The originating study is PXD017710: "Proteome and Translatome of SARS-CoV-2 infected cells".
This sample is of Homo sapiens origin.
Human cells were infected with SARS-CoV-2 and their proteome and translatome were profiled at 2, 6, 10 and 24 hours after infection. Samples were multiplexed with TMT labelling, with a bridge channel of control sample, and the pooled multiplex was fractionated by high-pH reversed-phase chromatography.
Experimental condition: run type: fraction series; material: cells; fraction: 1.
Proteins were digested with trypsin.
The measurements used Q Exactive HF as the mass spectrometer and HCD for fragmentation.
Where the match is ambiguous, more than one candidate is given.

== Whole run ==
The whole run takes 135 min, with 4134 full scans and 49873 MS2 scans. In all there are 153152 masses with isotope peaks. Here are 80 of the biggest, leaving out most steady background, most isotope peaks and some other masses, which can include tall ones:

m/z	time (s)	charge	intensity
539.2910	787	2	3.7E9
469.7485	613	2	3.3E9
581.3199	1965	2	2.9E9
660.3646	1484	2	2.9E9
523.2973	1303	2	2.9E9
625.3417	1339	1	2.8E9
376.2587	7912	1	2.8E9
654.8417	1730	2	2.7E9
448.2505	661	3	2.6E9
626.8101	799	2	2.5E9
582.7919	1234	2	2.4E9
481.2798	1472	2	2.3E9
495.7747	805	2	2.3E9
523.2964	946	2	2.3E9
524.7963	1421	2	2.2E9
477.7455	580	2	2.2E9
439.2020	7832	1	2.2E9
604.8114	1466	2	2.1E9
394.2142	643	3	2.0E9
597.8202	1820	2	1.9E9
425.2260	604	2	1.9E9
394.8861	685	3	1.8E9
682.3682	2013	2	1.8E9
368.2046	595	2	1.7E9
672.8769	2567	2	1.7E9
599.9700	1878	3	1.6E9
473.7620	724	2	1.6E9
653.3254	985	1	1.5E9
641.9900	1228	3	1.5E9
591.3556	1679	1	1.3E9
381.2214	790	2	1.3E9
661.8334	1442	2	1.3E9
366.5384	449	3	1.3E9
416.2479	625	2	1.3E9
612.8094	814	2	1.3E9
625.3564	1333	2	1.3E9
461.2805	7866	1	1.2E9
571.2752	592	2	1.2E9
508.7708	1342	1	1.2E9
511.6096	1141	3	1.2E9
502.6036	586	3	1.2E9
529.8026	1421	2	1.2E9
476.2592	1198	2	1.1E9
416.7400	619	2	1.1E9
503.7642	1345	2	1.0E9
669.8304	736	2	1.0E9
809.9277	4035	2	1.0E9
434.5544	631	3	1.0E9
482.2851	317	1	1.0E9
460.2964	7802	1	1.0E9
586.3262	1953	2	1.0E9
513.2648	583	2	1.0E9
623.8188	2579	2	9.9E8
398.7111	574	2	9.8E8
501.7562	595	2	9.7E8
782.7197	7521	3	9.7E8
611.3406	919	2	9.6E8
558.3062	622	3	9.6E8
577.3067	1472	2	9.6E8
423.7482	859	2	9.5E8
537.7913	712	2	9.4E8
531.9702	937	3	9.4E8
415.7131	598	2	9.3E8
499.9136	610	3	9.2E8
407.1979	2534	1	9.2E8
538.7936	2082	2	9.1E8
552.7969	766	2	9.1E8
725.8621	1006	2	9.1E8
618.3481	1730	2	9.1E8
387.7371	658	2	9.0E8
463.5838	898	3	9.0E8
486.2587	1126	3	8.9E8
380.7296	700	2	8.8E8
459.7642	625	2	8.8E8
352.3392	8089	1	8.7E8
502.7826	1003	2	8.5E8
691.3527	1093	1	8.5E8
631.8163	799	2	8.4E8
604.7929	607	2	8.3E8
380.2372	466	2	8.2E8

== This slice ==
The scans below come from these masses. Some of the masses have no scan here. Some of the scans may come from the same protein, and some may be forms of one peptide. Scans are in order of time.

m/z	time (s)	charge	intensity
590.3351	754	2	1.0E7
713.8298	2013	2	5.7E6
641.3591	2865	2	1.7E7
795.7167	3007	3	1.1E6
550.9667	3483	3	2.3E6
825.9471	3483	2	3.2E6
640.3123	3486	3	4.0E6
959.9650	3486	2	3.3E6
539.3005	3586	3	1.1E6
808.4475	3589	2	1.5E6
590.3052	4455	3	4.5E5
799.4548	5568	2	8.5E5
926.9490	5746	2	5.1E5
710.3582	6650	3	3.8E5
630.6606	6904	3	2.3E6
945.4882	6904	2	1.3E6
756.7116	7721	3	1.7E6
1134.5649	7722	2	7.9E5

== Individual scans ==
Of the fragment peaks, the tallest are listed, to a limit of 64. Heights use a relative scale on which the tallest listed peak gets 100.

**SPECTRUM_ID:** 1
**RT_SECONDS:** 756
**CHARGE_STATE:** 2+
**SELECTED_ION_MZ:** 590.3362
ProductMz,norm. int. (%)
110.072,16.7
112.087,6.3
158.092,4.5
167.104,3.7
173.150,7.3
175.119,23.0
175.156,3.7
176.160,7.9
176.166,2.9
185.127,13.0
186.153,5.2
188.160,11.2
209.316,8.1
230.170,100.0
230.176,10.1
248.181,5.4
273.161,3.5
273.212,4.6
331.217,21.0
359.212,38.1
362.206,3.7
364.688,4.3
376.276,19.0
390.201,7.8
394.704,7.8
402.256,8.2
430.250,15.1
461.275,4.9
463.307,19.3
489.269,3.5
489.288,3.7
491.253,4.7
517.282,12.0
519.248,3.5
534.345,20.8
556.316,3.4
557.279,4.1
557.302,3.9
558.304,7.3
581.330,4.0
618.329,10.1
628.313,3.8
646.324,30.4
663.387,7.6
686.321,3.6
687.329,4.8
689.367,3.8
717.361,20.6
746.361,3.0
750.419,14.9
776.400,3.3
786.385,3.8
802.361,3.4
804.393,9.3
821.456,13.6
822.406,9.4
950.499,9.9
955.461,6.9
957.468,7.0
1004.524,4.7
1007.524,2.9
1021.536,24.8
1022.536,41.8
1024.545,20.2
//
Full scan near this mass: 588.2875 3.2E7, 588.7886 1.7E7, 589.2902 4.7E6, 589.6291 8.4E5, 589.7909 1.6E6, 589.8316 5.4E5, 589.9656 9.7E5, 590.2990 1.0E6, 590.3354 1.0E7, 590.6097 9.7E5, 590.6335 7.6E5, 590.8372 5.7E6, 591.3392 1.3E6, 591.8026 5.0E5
Top hit: [+229.1629]-EASEASK[+229.1629] (99%)
Source protein: La-related protein 7 (LARP7, Q4G0J3)
Assignments: 376.276 is y1; 463.307 is y2; 534.345 is y3; 663.387 is y4; 750.419 is y5; 821.456 is y6; 359.212 is b1; 430.250 is b2; 517.282 is b3; 646.324 is b4; 717.361 is b5; 804.393 is b6; 628.313 is b4-H2O; 786.385 is b6-H2O; 331.217 is a1; 402.256 is a2; 489.288 is a3; 618.329 is a4; 689.367 is a5; 776.400 is a6; 581.330 is precursor-H2O^2+; 230.170 is tag ion

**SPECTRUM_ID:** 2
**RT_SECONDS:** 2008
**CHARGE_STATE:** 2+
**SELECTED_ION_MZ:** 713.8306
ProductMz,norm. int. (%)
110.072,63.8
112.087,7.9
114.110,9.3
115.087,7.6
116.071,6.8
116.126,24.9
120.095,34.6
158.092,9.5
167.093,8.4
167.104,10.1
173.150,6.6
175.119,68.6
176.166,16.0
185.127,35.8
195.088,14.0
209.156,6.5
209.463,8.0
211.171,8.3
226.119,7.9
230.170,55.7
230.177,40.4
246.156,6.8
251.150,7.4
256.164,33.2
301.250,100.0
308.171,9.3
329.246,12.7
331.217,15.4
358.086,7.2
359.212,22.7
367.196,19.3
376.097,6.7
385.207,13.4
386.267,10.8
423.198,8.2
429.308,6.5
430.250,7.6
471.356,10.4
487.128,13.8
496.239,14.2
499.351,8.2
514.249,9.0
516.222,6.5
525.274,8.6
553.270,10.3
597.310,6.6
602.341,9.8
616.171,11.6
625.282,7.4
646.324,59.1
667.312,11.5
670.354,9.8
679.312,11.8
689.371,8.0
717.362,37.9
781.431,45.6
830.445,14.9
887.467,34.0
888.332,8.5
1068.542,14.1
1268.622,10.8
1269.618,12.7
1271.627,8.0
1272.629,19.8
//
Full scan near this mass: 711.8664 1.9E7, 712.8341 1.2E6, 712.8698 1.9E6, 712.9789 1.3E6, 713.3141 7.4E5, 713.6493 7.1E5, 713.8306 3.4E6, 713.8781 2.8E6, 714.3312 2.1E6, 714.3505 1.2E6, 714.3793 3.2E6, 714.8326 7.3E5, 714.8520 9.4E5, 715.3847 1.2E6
Top hit: unknown

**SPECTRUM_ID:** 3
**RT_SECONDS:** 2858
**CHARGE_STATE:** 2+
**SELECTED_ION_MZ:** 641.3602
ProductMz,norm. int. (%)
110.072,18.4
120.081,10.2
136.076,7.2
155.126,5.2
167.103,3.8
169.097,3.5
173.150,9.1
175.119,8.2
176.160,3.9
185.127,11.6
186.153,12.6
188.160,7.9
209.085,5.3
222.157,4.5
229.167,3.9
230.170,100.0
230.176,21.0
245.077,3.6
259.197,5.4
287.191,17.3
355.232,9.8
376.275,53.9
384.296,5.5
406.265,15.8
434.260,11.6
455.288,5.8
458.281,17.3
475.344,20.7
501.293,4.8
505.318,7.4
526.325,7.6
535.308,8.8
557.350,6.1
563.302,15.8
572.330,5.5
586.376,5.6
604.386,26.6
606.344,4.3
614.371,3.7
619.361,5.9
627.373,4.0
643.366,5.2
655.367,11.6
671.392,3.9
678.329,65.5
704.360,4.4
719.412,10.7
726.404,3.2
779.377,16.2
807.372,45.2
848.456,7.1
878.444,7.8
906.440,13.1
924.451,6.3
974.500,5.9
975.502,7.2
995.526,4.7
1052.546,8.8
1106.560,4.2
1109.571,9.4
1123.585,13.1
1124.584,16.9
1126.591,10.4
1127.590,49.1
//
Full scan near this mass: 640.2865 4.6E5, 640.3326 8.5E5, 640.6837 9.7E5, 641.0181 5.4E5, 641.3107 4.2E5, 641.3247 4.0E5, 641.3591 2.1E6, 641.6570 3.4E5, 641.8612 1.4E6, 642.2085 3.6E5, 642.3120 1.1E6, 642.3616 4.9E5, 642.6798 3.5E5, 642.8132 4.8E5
Top hit: [+229.1629]-GFEDEVK[+229.1629] (99%)
Source protein: eIF5-mimic protein 2 (BZW1, Q7L1Q6)
Assignments: 376.275 is y1; 475.344 is y2; 604.386 is y3; 719.412 is y4; 848.456 is y5; 995.526 is y6; 287.191 is b1; 434.260 is b2; 563.302 is b3; 678.329 is b4; 807.372 is b5; 906.440 is b6; 586.376 is y3-H2O; 259.197 is a1; 406.265 is a2; 535.308 is a3; 779.377 is a5; 878.444 is a6; 245.077 is int ED; 120.081 is imm F; 230.170 is tag ion

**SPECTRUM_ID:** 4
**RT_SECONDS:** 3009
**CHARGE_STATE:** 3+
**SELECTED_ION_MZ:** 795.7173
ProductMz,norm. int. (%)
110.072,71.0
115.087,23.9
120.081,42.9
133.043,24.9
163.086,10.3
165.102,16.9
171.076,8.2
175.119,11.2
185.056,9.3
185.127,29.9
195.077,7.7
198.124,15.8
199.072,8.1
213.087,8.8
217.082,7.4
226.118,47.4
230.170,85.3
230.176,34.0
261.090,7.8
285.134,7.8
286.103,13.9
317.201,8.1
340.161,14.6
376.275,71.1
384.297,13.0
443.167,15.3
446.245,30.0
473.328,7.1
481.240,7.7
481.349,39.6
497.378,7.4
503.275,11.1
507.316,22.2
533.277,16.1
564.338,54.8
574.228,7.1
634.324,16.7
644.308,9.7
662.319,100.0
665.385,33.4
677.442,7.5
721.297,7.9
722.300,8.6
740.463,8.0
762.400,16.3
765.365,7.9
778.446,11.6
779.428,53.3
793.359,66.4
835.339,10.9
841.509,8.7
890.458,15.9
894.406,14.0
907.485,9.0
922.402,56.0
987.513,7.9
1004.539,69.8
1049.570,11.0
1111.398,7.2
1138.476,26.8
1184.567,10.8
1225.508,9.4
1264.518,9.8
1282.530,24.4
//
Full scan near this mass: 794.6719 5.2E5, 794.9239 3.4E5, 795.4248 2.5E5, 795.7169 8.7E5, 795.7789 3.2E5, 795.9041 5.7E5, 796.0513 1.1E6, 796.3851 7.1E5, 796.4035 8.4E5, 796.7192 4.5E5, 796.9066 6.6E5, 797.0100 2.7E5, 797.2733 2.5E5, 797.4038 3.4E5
Top hit: [+229.1629]-SESEMETDSGVPQNTGMK[+229.1629] (99%)
Source protein: La-related protein 7 (LARP7, Q4G0J3)
Assignments: 376.275 is y1; 507.316 is y2; 564.338 is y3; 665.385 is y4; 779.428 is y5; 907.485 is y6; 1004.539 is y7; 317.201 is b1; 446.245 is b2; 533.277 is b3; 662.319 is b4; 793.359 is b5; 922.402 is b6; 1138.476 is b8; 1225.508 is b9; 1282.530 is b10; 762.400 is y5-NH3; 890.458 is y6-NH3; 987.513 is y7-NH3; 644.308 is b4-H2O; 1264.518 is b10-H2O; 634.324 is a4; 765.365 is a5; 894.406 is a6; 198.124 is int PQ-CO; 199.072 is int ES-H2O; 217.082 is int ES; 226.118 is int PQ; 261.090 is int EM; 340.161 is int PQN; 230.170 is tag ion

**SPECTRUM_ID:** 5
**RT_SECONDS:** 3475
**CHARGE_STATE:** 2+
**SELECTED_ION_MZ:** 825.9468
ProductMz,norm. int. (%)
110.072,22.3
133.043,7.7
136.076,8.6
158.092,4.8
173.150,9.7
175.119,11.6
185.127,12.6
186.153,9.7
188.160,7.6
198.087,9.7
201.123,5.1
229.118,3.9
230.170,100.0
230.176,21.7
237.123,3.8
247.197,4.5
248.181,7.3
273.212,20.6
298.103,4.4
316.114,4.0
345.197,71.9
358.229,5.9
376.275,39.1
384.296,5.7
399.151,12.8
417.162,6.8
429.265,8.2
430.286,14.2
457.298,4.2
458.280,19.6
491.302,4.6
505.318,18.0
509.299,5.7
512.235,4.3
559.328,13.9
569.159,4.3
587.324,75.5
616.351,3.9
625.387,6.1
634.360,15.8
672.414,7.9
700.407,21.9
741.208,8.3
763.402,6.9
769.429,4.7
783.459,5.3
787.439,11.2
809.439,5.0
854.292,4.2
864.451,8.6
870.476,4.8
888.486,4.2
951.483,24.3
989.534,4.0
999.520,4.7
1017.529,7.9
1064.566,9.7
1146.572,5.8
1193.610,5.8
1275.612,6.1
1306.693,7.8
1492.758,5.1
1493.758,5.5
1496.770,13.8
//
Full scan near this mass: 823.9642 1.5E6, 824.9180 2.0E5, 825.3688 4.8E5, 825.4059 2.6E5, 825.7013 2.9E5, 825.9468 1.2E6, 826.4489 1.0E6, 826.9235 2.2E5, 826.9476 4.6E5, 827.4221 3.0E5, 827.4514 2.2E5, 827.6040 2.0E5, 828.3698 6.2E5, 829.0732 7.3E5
Top hit: [+229.1629]-DIEISTEEEK[+229.1629] (99%)
Source protein: La-related protein 7 (LARP7, Q4G0J3)
Assignments: 376.275 is y1; 505.318 is y2; 634.360 is y3; 763.402 is y4; 864.451 is y5; 951.483 is y6; 1064.566 is y7; 1193.610 is y8; 1306.693 is y9; 345.197 is b1; 458.280 is b2; 587.324 is b3; 700.407 is b4; 787.439 is b5; 888.486 is b6; 1017.529 is b7; 1146.572 is b8; 1275.612 is b9; 616.351 is y3-H2O; 769.429 is b5-H2O; 870.476 is b6-H2O; 999.520 is b7-H2O; 430.286 is a2; 559.328 is a3; 672.414 is a4; 989.534 is a7; 201.123 is int IS; 230.170 is tag ion

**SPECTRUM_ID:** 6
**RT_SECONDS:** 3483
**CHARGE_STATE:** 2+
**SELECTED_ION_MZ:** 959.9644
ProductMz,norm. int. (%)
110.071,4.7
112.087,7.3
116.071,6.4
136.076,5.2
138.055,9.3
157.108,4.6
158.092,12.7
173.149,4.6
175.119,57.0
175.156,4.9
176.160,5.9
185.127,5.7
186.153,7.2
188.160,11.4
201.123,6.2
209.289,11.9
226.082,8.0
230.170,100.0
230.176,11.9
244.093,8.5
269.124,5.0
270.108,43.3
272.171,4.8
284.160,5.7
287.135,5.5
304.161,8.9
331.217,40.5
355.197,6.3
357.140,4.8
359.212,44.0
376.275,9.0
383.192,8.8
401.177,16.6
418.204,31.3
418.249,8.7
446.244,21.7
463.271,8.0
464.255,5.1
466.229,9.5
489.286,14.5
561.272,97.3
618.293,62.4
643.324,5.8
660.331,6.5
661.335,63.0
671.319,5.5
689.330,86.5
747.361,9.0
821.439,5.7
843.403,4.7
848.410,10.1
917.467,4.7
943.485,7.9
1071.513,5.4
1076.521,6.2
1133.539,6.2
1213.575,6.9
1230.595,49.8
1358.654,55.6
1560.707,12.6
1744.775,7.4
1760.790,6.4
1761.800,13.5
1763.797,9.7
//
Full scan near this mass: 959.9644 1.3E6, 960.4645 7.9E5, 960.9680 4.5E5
Top hit: [+229.1629]-ESDGAPGDLTSLENER (99%)
Source protein: Sorbin and SH3 domain-containing protein 1 (SORBS1, Q9BX66)
Assignments: 175.119 is y1; 304.161 is y2; 418.204 is y3; 660.331 is y5; 747.361 is y6; 848.410 is y7; 1076.521 is y9; 1133.539 is y10; 1230.595 is y11; 1358.654 is y13; 1560.707 is y15; 359.212 is b1; 446.244 is b2; 561.272 is b3; 618.293 is b4; 689.330 is b5; 843.403 is b7; 1071.513 is b9; 157.108 is y1-H2O; 158.092 is y1-NH3; 287.135 is y2-NH3; 401.177 is y3-NH3; 943.485 is y8-H2O; 1213.575 is y11-NH3; 671.319 is b5-H2O; 331.217 is a1; 418.249 is a2; 661.335 is a5; 201.123 is int SL; 226.082 is int EN-H2O; 244.093 is int EN; 270.108 is int PGD; 383.192 is int PGDL; 112.087 is imm R-NH3; 230.170 is tag ion

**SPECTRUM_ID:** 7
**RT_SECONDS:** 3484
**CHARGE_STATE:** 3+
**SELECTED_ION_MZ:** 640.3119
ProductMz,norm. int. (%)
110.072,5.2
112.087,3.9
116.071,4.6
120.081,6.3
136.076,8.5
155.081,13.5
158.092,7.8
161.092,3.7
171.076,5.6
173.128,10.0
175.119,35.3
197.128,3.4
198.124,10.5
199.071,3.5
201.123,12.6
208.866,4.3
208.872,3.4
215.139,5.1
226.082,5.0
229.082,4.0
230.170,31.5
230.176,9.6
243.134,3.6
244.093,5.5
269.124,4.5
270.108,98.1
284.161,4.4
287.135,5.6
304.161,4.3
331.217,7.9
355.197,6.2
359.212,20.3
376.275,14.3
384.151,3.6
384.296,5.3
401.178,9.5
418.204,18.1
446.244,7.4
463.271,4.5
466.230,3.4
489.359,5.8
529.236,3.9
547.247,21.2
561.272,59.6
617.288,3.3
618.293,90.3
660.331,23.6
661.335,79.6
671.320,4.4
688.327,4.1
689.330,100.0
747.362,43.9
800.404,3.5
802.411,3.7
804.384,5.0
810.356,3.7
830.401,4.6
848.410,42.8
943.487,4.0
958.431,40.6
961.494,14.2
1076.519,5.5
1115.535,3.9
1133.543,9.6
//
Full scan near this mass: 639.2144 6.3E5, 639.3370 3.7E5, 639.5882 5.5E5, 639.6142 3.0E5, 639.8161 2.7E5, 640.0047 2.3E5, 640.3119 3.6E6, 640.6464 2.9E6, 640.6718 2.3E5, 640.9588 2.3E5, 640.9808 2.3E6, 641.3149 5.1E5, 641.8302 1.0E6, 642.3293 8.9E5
Same neutral mass as scan 6, at another charge and at about the same time. Recurring here: that scan's y1, y2, y3, y5, y6, y7, y9 and y10.
Top hit: [+229.1629]-ESDGAPGDLTSLENER (99%)
Source protein: Sorbin and SH3 domain-containing protein 1 (SORBS1, Q9BX66)
Assignments: 175.119 is y1; 304.161 is y2; 418.204 is y3; 547.247 is y4; 660.331 is y5; 747.362 is y6; 848.410 is y7; 961.494 is y8; 1076.519 is y9; 1133.543 is y10; 359.212 is b1; 446.244 is b2; 561.272 is b3; 618.293 is b4; 689.330 is b5; 958.431 is b8; 158.092 is y1-NH3; 287.135 is y2-NH3; 401.178 is y3-NH3; 529.236 is y4-H2O; 830.401 is y7-H2O; 943.487 is y8-H2O; 1115.535 is y10-H2O; 671.320 is b5-H2O; 331.217 is a1; 661.335 is a5; 155.081 is int PG; 173.128 is int SL-CO; 197.128 is int LT-H2O; 201.123 is int SL; 215.139 is int LT; 226.082 is int EN-H2O; 243.134 is int LE; 244.093 is int EN; 270.108 is int PGD; 112.087 is imm R-NH3; 230.170 is tag ion

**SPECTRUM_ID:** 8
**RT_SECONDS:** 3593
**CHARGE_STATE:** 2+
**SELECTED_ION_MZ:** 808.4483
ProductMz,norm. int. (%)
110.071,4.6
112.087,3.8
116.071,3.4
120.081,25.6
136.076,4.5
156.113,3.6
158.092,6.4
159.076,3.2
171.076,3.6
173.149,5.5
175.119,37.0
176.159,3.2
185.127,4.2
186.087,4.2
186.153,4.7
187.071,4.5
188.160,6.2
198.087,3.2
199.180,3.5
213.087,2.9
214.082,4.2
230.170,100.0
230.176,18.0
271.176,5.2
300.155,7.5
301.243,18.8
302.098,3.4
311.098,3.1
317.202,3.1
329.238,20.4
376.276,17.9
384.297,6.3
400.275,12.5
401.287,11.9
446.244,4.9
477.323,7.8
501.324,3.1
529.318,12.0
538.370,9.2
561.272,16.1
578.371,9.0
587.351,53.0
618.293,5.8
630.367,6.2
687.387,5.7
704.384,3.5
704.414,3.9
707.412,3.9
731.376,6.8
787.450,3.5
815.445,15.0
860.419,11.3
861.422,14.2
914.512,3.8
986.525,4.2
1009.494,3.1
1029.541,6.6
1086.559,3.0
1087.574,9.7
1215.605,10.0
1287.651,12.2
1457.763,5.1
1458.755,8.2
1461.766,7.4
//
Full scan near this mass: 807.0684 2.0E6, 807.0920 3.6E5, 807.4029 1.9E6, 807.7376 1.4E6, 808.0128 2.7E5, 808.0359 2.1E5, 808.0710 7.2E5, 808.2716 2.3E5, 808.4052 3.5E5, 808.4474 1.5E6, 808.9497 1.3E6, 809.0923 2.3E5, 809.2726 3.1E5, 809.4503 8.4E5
Top hit: [+229.1629]-VAETGQVDGELIR (99%)
Source protein: Microtubule cross-linking factor 1 (MTCL1, Q9Y4B5)
Assignments: 175.119 is y1; 401.287 is y3; 587.351 is y5; 986.525 is y9; 1087.574 is y10; 1287.651 is y12; 329.238 is b1; 400.275 is b2; 529.318 is b3; 630.367 is b4; 687.387 is b5; 815.445 is b6; 914.512 is b7; 1029.541 is b8; 1086.559 is b9; 1215.605 is b10; 158.092 is y1-NH3; 271.176 is y2-NH3; 301.243 is a1; 501.324 is a3; 787.450 is a6; 159.076 is int TG; 186.087 is int GQ; 187.071 is int GE; 300.155 is int GEL; 302.098 is int DGE; 112.087 is imm R-NH3; 230.170 is tag ion

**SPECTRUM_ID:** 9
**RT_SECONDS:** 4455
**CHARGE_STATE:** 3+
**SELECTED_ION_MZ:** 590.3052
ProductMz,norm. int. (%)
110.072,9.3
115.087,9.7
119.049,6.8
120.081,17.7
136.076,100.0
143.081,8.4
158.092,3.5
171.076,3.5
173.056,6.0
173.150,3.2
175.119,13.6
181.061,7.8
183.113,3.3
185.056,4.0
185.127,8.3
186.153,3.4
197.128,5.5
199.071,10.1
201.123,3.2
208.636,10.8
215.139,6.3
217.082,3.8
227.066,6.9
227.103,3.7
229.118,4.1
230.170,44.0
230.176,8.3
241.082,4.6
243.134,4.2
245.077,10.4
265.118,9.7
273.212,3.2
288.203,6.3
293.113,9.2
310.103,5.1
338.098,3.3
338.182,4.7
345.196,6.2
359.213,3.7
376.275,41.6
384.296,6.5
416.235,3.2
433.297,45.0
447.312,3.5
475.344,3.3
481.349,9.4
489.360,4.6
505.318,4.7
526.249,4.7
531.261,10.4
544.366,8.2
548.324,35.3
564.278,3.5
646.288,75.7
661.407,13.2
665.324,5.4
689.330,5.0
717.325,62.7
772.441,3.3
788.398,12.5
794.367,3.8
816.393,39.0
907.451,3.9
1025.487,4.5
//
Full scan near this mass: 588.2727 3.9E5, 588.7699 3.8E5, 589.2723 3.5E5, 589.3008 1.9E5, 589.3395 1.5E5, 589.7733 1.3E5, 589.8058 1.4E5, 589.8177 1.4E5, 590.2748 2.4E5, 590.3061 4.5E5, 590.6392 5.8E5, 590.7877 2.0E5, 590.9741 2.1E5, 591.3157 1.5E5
Top hit: [+229.1629]-DADDAVYELDGK[+229.1629] (99%)
Source protein: Serine/arginine-rich splicing factor 5 (SRSF5, Q13243)
Assignments: 376.275 is y1; 433.297 is y2; 548.324 is y3; 661.407 is y4; 345.196 is b1; 416.235 is b2; 531.261 is b3; 646.288 is b4; 717.325 is b5; 816.393 is b6; 208.636 is y2-NH3^2+; 772.441 is y5-H2O; 689.330 is a5; 788.398 is a6; 173.056 is int DG; 201.123 is int LD-CO; 215.139 is int EL-CO; 229.118 is int LD; 243.134 is int EL; 265.118 is int YE-CO; 293.113 is int YE; 136.076 is imm Y; 230.170 is tag ion

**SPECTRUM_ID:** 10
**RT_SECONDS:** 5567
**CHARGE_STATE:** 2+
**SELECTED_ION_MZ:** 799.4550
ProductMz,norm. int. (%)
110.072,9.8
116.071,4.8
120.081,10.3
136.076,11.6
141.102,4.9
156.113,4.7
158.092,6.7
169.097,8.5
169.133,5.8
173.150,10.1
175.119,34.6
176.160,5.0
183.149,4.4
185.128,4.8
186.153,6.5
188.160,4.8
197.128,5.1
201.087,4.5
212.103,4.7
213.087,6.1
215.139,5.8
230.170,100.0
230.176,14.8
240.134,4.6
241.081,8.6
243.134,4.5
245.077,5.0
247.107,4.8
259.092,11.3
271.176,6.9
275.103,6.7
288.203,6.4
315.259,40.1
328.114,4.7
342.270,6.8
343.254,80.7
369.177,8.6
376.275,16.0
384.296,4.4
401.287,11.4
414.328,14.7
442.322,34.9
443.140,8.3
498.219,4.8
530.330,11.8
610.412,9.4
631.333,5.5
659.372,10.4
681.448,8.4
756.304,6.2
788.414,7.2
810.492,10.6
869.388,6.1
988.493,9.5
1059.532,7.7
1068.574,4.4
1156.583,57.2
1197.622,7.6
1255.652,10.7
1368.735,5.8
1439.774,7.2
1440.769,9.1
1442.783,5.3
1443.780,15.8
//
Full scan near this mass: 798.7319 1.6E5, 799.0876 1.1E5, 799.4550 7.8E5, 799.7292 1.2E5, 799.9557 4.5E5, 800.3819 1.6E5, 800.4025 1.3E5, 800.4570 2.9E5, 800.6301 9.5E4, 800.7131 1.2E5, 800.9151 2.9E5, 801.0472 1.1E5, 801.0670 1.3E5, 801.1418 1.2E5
Top hit: [+229.1629]-LVPAAEEEELLR (99%)
Source protein: Microtubule cross-linking factor 1 (MTCL1, Q9Y4B5)
Assignments: 175.119 is y1; 288.203 is y2; 401.287 is y3; 530.330 is y4; 659.372 is y5; 788.414 is y6; 988.493 is y8; 1059.532 is y9; 1156.583 is y10; 1255.652 is y11; 343.254 is b1; 442.322 is b2; 610.412 is b4; 681.448 is b5; 810.492 is b6; 1068.574 is b8; 1197.622 is b9; 158.092 is y1-NH3; 271.176 is y2-NH3; 315.259 is a1; 414.328 is a2; 141.102 is int PA-CO; 169.097 is int PA; 169.133 is int VP-CO; 197.128 is int VP; 201.087 is int AE; 215.139 is int EL-CO; 240.134 is int PAA; 241.081 is int EE-H2O; 243.134 is int EL; 259.092 is int EE; 369.177 is int PAAE; 498.219 is int PAAEE; 230.170 is tag ion

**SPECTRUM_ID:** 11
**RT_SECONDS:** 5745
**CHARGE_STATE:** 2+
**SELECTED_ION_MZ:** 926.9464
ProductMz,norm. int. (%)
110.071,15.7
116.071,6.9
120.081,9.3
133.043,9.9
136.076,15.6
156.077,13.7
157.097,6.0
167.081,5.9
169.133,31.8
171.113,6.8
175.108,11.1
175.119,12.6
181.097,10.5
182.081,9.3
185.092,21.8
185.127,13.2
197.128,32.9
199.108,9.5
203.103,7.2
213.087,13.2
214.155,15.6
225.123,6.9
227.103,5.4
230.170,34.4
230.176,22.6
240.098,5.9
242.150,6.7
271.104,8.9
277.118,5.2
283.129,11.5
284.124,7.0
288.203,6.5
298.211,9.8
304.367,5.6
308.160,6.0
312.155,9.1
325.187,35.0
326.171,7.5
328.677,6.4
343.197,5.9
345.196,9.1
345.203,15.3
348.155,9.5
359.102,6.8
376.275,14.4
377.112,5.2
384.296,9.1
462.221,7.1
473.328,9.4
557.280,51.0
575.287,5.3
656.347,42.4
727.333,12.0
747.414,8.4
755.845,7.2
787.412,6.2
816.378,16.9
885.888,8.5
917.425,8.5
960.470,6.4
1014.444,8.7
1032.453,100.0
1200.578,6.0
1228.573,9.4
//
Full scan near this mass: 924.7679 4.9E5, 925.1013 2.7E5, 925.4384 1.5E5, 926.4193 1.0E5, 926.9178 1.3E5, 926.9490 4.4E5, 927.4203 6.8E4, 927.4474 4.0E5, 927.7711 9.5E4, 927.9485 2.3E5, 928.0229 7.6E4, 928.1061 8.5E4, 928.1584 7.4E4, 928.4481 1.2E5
Top hit: [+229.1629]-DPDVC[+57.0215]TDPVQLTTY (99%)
Source protein: Large ribosomal subunit protein mL54 (MRPL54, Q6P161)
Assignments: 182.081 is y1; 283.129 is y2; 345.196 is b1; 557.280 is b3; 656.347 is b4; 816.378 is b5; 917.425 is b6; 1032.453 is b7; 1228.573 is b9; 1014.444 is b7-H2O; 1200.578 is a9; 312.155 is int PDV; 325.187 is int PVQ; 343.197 is int QLT; 359.102 is int C[+57.0215]TD-H2O; 377.112 is int C[+57.0215]TD; 133.043 is imm C(cam); 136.076 is imm Y; 230.170 is tag ion

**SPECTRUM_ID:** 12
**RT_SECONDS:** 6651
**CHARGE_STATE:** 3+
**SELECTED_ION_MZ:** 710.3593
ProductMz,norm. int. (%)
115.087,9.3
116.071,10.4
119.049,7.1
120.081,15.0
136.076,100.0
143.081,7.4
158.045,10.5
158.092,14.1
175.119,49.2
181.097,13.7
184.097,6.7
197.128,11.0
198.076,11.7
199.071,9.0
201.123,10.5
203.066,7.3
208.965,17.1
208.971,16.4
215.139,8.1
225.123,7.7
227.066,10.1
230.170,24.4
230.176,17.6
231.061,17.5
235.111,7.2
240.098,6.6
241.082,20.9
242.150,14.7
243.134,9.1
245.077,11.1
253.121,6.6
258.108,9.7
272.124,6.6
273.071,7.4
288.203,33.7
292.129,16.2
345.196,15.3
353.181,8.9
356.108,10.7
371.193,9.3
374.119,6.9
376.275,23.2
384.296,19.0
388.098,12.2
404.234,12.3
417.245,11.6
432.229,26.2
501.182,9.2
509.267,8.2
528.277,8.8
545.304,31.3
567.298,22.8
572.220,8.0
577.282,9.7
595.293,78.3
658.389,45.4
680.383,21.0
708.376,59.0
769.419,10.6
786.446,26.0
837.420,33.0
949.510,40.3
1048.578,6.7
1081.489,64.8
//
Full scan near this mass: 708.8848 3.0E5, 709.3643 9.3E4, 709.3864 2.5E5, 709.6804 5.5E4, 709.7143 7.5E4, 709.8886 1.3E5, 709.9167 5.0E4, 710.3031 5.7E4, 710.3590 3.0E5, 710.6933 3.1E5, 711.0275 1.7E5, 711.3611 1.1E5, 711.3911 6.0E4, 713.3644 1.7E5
Top hit: [+229.1629]-DSYLEEDVYQLQELR (99%)
Source protein: Microtubule cross-linking factor 1 (MTCL1, Q9Y4B5)
Assignments: 175.119 is y1; 288.203 is y2; 417.245 is y3; 545.304 is y4; 658.389 is y5; 786.446 is y6; 949.510 is y7; 1048.578 is y8; 345.196 is b1; 432.229 is b2; 595.293 is b3; 708.376 is b4; 837.420 is b5; 1081.489 is b7; 158.092 is y1-NH3; 528.277 is y4-NH3; 769.419 is y6-NH3; 577.282 is b3-H2O; 404.234 is a2; 567.298 is a3; 680.383 is a4; 215.139 is int LE-CO; 225.123 is int LE-H2O; 227.066 is int ED-H2O; 240.098 is int QE-H2O; 242.150 is int QL; 243.134 is int LE; 245.077 is int ED; 258.108 is int QE; 292.129 is int YQ; 353.181 is int LQE-H2O; 356.108 is int EED-H2O; 371.193 is int LQE; 374.119 is int EED; 136.076 is imm Y; 230.170 is tag ion

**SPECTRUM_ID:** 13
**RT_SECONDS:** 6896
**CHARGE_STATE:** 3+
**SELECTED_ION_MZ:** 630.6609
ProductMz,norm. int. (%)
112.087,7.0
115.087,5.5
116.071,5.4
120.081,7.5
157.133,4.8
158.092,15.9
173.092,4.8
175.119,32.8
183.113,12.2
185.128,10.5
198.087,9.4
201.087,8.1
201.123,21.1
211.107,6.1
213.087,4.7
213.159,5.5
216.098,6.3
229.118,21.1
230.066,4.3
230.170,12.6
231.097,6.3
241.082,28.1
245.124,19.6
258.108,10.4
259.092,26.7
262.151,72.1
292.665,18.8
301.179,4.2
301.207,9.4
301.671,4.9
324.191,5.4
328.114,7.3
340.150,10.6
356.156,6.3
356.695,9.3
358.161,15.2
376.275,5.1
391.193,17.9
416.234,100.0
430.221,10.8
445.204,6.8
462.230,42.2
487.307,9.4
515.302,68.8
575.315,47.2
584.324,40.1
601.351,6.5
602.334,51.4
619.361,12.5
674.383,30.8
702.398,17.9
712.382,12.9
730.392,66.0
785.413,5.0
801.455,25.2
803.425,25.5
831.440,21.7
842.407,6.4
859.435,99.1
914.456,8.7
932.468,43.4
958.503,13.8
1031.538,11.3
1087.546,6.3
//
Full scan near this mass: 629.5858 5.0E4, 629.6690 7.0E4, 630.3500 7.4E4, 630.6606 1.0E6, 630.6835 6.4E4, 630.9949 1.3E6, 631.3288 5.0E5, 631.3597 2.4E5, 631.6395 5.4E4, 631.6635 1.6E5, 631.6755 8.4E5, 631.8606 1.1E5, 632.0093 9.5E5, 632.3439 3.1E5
Top hit: [+229.1629]-ADVSQEVEEVLAESR (99%)
Source protein: Solute carrier family 2, facilitated glucose transporter member 9 (SLC2A9, Q9NRM0)
Assignments: 175.119 is y1; 262.151 is y2; 391.193 is y3; 462.230 is y4; 575.315 is y5; 674.383 is y6; 803.425 is y7; 932.468 is y8; 1031.538 is y9; 301.207 is b1; 416.234 is b2; 515.302 is b3; 602.334 is b4; 730.392 is b5; 859.435 is b6; 958.503 is b7; 1087.546 is b8; 158.092 is y1-NH3; 245.124 is y2-NH3; 445.204 is y4-NH3; 785.413 is y7-H2O; 914.456 is y8-H2O; 584.324 is b4-H2O; 712.382 is b5-H2O; 842.407 is b6-NH3; 487.307 is a3; 702.398 is a5; 831.440 is a6; 157.133 is int LA-CO; 173.092 is int AE-CO; 185.128 is int LA; 198.087 is int SQ-H2O; 201.087 is int AE; 201.123 is int EV-CO; 211.107 is int EV-H2O; 213.159 is int VL; 216.098 is int SQ; 229.118 is int EV; 231.097 is int EE-CO; 241.082 is int EE-H2O; 258.108 is int QE; 259.092 is int EE; 340.150 is int EVE-H2O; 358.161 is int EVE; 112.087 is imm R-NH3; 230.170 is tag ion

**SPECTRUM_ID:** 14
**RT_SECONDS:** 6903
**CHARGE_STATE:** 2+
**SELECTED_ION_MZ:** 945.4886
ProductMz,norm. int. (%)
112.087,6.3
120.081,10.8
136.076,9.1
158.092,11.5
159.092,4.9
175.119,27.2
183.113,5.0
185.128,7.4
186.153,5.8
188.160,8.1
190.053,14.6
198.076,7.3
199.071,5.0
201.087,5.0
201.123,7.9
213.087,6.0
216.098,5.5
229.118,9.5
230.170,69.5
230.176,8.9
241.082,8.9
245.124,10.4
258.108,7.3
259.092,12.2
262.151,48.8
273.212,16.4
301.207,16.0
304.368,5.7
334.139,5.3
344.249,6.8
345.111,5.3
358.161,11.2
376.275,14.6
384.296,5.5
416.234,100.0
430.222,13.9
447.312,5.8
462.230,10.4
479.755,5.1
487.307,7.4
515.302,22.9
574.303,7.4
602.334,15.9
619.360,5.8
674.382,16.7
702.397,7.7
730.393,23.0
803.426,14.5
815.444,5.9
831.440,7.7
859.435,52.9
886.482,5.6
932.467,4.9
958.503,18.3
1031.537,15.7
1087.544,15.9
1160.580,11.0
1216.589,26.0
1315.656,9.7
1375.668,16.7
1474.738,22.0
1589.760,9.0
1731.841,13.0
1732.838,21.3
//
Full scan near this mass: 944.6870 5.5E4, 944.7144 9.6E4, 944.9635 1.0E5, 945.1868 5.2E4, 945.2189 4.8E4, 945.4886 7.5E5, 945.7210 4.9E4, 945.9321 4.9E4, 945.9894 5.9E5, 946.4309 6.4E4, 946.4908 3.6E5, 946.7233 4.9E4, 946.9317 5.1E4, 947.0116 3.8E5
Same neutral mass as scan 13, in a different charge state and at about the same time. The peaks in common include scan 13's b8, y1, y2, y4, y6, y7, y8 and y9.
Top hit: [+229.1629]-ADVSQEVEEVLAESR (99%)
Source protein: Solute carrier family 2, facilitated glucose transporter member 9 (SLC2A9, Q9NRM0)
Assignments: 175.119 is y1; 262.151 is y2; 462.230 is y4; 674.382 is y6; 803.426 is y7; 932.467 is y8; 1031.537 is y9; 1160.580 is y10; 1375.668 is y12; 1474.738 is y13; 1589.760 is y14; 301.207 is b1; 416.234 is b2; 515.302 is b3; 602.334 is b4; 730.393 is b5; 859.435 is b6; 958.503 is b7; 1087.544 is b8; 1216.589 is b9; 1315.656 is b10; 158.092 is y1-NH3; 245.124 is y2-NH3; 273.212 is a1; 487.307 is a3; 702.397 is a5; 831.440 is a6; 185.128 is int LA; 201.087 is int AE; 201.123 is int EV-CO; 216.098 is int SQ; 229.118 is int EV; 241.082 is int EE-H2O; 258.108 is int QE; 259.092 is int EE; 358.161 is int EVE; 112.087 is imm R-NH3; 230.170 is tag ion

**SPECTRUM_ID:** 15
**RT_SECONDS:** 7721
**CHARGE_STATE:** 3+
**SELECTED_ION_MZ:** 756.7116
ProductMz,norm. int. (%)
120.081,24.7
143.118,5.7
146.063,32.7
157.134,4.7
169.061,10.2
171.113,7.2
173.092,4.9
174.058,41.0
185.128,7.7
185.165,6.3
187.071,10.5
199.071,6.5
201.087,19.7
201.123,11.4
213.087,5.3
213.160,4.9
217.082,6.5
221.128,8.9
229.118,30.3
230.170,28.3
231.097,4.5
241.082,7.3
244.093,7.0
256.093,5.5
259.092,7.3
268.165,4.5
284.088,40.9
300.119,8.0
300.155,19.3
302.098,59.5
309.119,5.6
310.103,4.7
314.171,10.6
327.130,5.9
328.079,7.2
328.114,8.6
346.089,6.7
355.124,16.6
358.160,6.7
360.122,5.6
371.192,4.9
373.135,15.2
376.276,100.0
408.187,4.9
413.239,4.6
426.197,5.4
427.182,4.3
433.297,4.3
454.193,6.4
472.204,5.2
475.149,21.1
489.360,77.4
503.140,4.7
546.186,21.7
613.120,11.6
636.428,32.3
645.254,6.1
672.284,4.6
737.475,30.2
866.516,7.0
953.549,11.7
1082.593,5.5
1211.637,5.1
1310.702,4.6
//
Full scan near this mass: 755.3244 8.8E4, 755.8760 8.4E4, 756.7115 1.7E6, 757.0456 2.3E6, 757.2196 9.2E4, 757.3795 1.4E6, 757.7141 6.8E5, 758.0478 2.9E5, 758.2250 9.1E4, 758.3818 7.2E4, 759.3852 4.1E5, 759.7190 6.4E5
Top hit: [+42.0106]-MEGDAVEAIVEESETFIK[+229.1629] (99%)
Source protein: Transcriptional repressor CTCF (CTCF, P49711)
Assignments: 376.276 is y1; 489.360 is y2; 636.428 is y3; 737.475 is y4; 866.516 is y5; 953.549 is y6; 1082.593 is y7; 1211.637 is y8; 1310.702 is y9; 174.058 is b1; 360.122 is b3; 475.149 is b4; 546.186 is b5; 645.254 is b6; 146.063 is a1; 143.118 is int AV-CO; 157.134 is int AI-CO; 169.061 is int EG-H2O; 171.113 is int AV; 173.092 is int EA-CO; 185.128 is int AI; 185.165 is int IV-CO; 187.071 is int EG; 199.071 is int ES-H2O; 201.087 is int EA; 201.123 is int VE-CO; 213.087 is int ET-H2O; 213.160 is int IV; 217.082 is int ES; 229.118 is int VE; 231.097 is int ET; 241.082 is int EE-H2O; 244.093 is int GDA; 259.092 is int EE; 284.088 is int EGD-H2O; 300.155 is int AVE; 302.098 is int EGD; 314.171 is int EAI; 358.160 is int VEE; 371.192 is int AVEA; 373.135 is int EGDA; 413.239 is int VEAI; 120.081 is imm F; 230.170 is tag ion

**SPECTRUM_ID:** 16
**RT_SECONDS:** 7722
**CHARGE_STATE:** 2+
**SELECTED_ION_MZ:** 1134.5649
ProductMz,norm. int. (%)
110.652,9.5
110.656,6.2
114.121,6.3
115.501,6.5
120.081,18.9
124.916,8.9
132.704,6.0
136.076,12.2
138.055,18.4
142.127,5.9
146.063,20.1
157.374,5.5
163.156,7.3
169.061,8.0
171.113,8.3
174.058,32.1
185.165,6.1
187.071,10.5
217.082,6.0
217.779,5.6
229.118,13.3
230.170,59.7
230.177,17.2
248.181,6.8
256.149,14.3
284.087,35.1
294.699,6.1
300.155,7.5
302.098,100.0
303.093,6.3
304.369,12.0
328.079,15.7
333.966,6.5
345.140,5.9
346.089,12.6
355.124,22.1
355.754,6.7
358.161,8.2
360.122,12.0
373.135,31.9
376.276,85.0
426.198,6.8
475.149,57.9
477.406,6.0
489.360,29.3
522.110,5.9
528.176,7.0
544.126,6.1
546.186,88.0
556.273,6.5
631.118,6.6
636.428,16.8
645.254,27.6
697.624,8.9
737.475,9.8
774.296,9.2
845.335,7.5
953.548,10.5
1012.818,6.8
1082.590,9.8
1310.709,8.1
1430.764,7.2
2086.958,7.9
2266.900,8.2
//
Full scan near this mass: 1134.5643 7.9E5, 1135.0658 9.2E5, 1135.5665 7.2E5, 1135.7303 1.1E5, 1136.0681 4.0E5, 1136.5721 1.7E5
The same neutral mass as scan 15, in a different charge state and at about the same time. Shared peaks include that scan's b6, y1, y2, y3, y4, y6, y7 and y9.
Top hit: [+42.0106]-MEGDAVEAIVEESETFIK[+229.1629] (99%)
Source protein: Transcriptional repressor CTCF (CTCF, P49711)
Assignments: 376.276 is y1; 489.360 is y2; 636.428 is y3; 737.475 is y4; 953.548 is y6; 1082.590 is y7; 1310.709 is y9; 174.058 is b1; 360.122 is b3; 475.149 is b4; 546.186 is b5; 645.254 is b6; 774.296 is b7; 845.335 is b8; 528.176 is b5-H2O; 146.063 is a1; 169.061 is int EG-H2O; 171.113 is int AV; 187.071 is int EG; 217.082 is int ES; 229.118 is int VE; 284.087 is int EGD-H2O; 300.155 is int AVE; 302.098 is int EGD; 358.161 is int VEE; 373.135 is int EGDA; 120.081 is imm F; 230.170 is tag ion

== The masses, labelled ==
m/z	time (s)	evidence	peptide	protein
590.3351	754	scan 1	[+229.1629]-EASEASK[+229.1629]	LARP7
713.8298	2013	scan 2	unlabelled	-
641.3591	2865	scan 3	[+229.1629]-GFEDEVK[+229.1629]	BZW1
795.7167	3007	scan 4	[+229.1629]-SESEMETDSGVPQNTGMK[+229.1629]	LARP7
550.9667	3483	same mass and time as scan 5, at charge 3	[+229.1629]-DIEISTEEEK[+229.1629]	LARP7
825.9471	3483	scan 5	[+229.1629]-DIEISTEEEK[+229.1629]	LARP7
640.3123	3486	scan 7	[+229.1629]-ESDGAPGDLTSLENER	SORBS1
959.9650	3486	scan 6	[+229.1629]-ESDGAPGDLTSLENER	SORBS1
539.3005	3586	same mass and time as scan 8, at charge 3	[+229.1629]-VAETGQVDGELIR	MTCL1
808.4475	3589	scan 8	[+229.1629]-VAETGQVDGELIR	MTCL1
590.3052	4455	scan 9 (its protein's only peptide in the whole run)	[+229.1629]-DADDAVYELDGK[+229.1629]	SRSF5 (rests on one peptide)
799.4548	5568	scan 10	[+229.1629]-LVPAAEEEELLR	MTCL1
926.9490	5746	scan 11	[+229.1629]-DPDVC[+57.0215]TDPVQLTTY	MRPL54
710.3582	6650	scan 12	[+229.1629]-DSYLEEDVYQLQELR	MTCL1
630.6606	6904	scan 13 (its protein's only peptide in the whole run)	[+229.1629]-ADVSQEVEEVLAESR	SLC2A9 (rests on one peptide)
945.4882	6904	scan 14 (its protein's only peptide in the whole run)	[+229.1629]-ADVSQEVEEVLAESR	SLC2A9 (rests on one peptide)
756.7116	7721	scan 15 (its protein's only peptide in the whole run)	[+42.0106]-MEGDAVEAIVEESETFIK[+229.1629]	CTCF (rests on one peptide)
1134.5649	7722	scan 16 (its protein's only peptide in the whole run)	[+42.0106]-MEGDAVEAIVEESETFIK[+229.1629]	CTCF (rests on one peptide)

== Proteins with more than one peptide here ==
- Scans 1, 4 and 5: 3 peptides of La-related protein 7 (LARP7, Q4G0J3). These scans cover residues 323-329, 333-342 and 411-428 of its 582 residues.
- Scans 8, 10 and 12: 3 peptides of Microtubule cross-linking factor 1 (MTCL1, Q9Y4B5). These scans cover residues 327-338, 366-380 and 407-419 of its 1905 residues.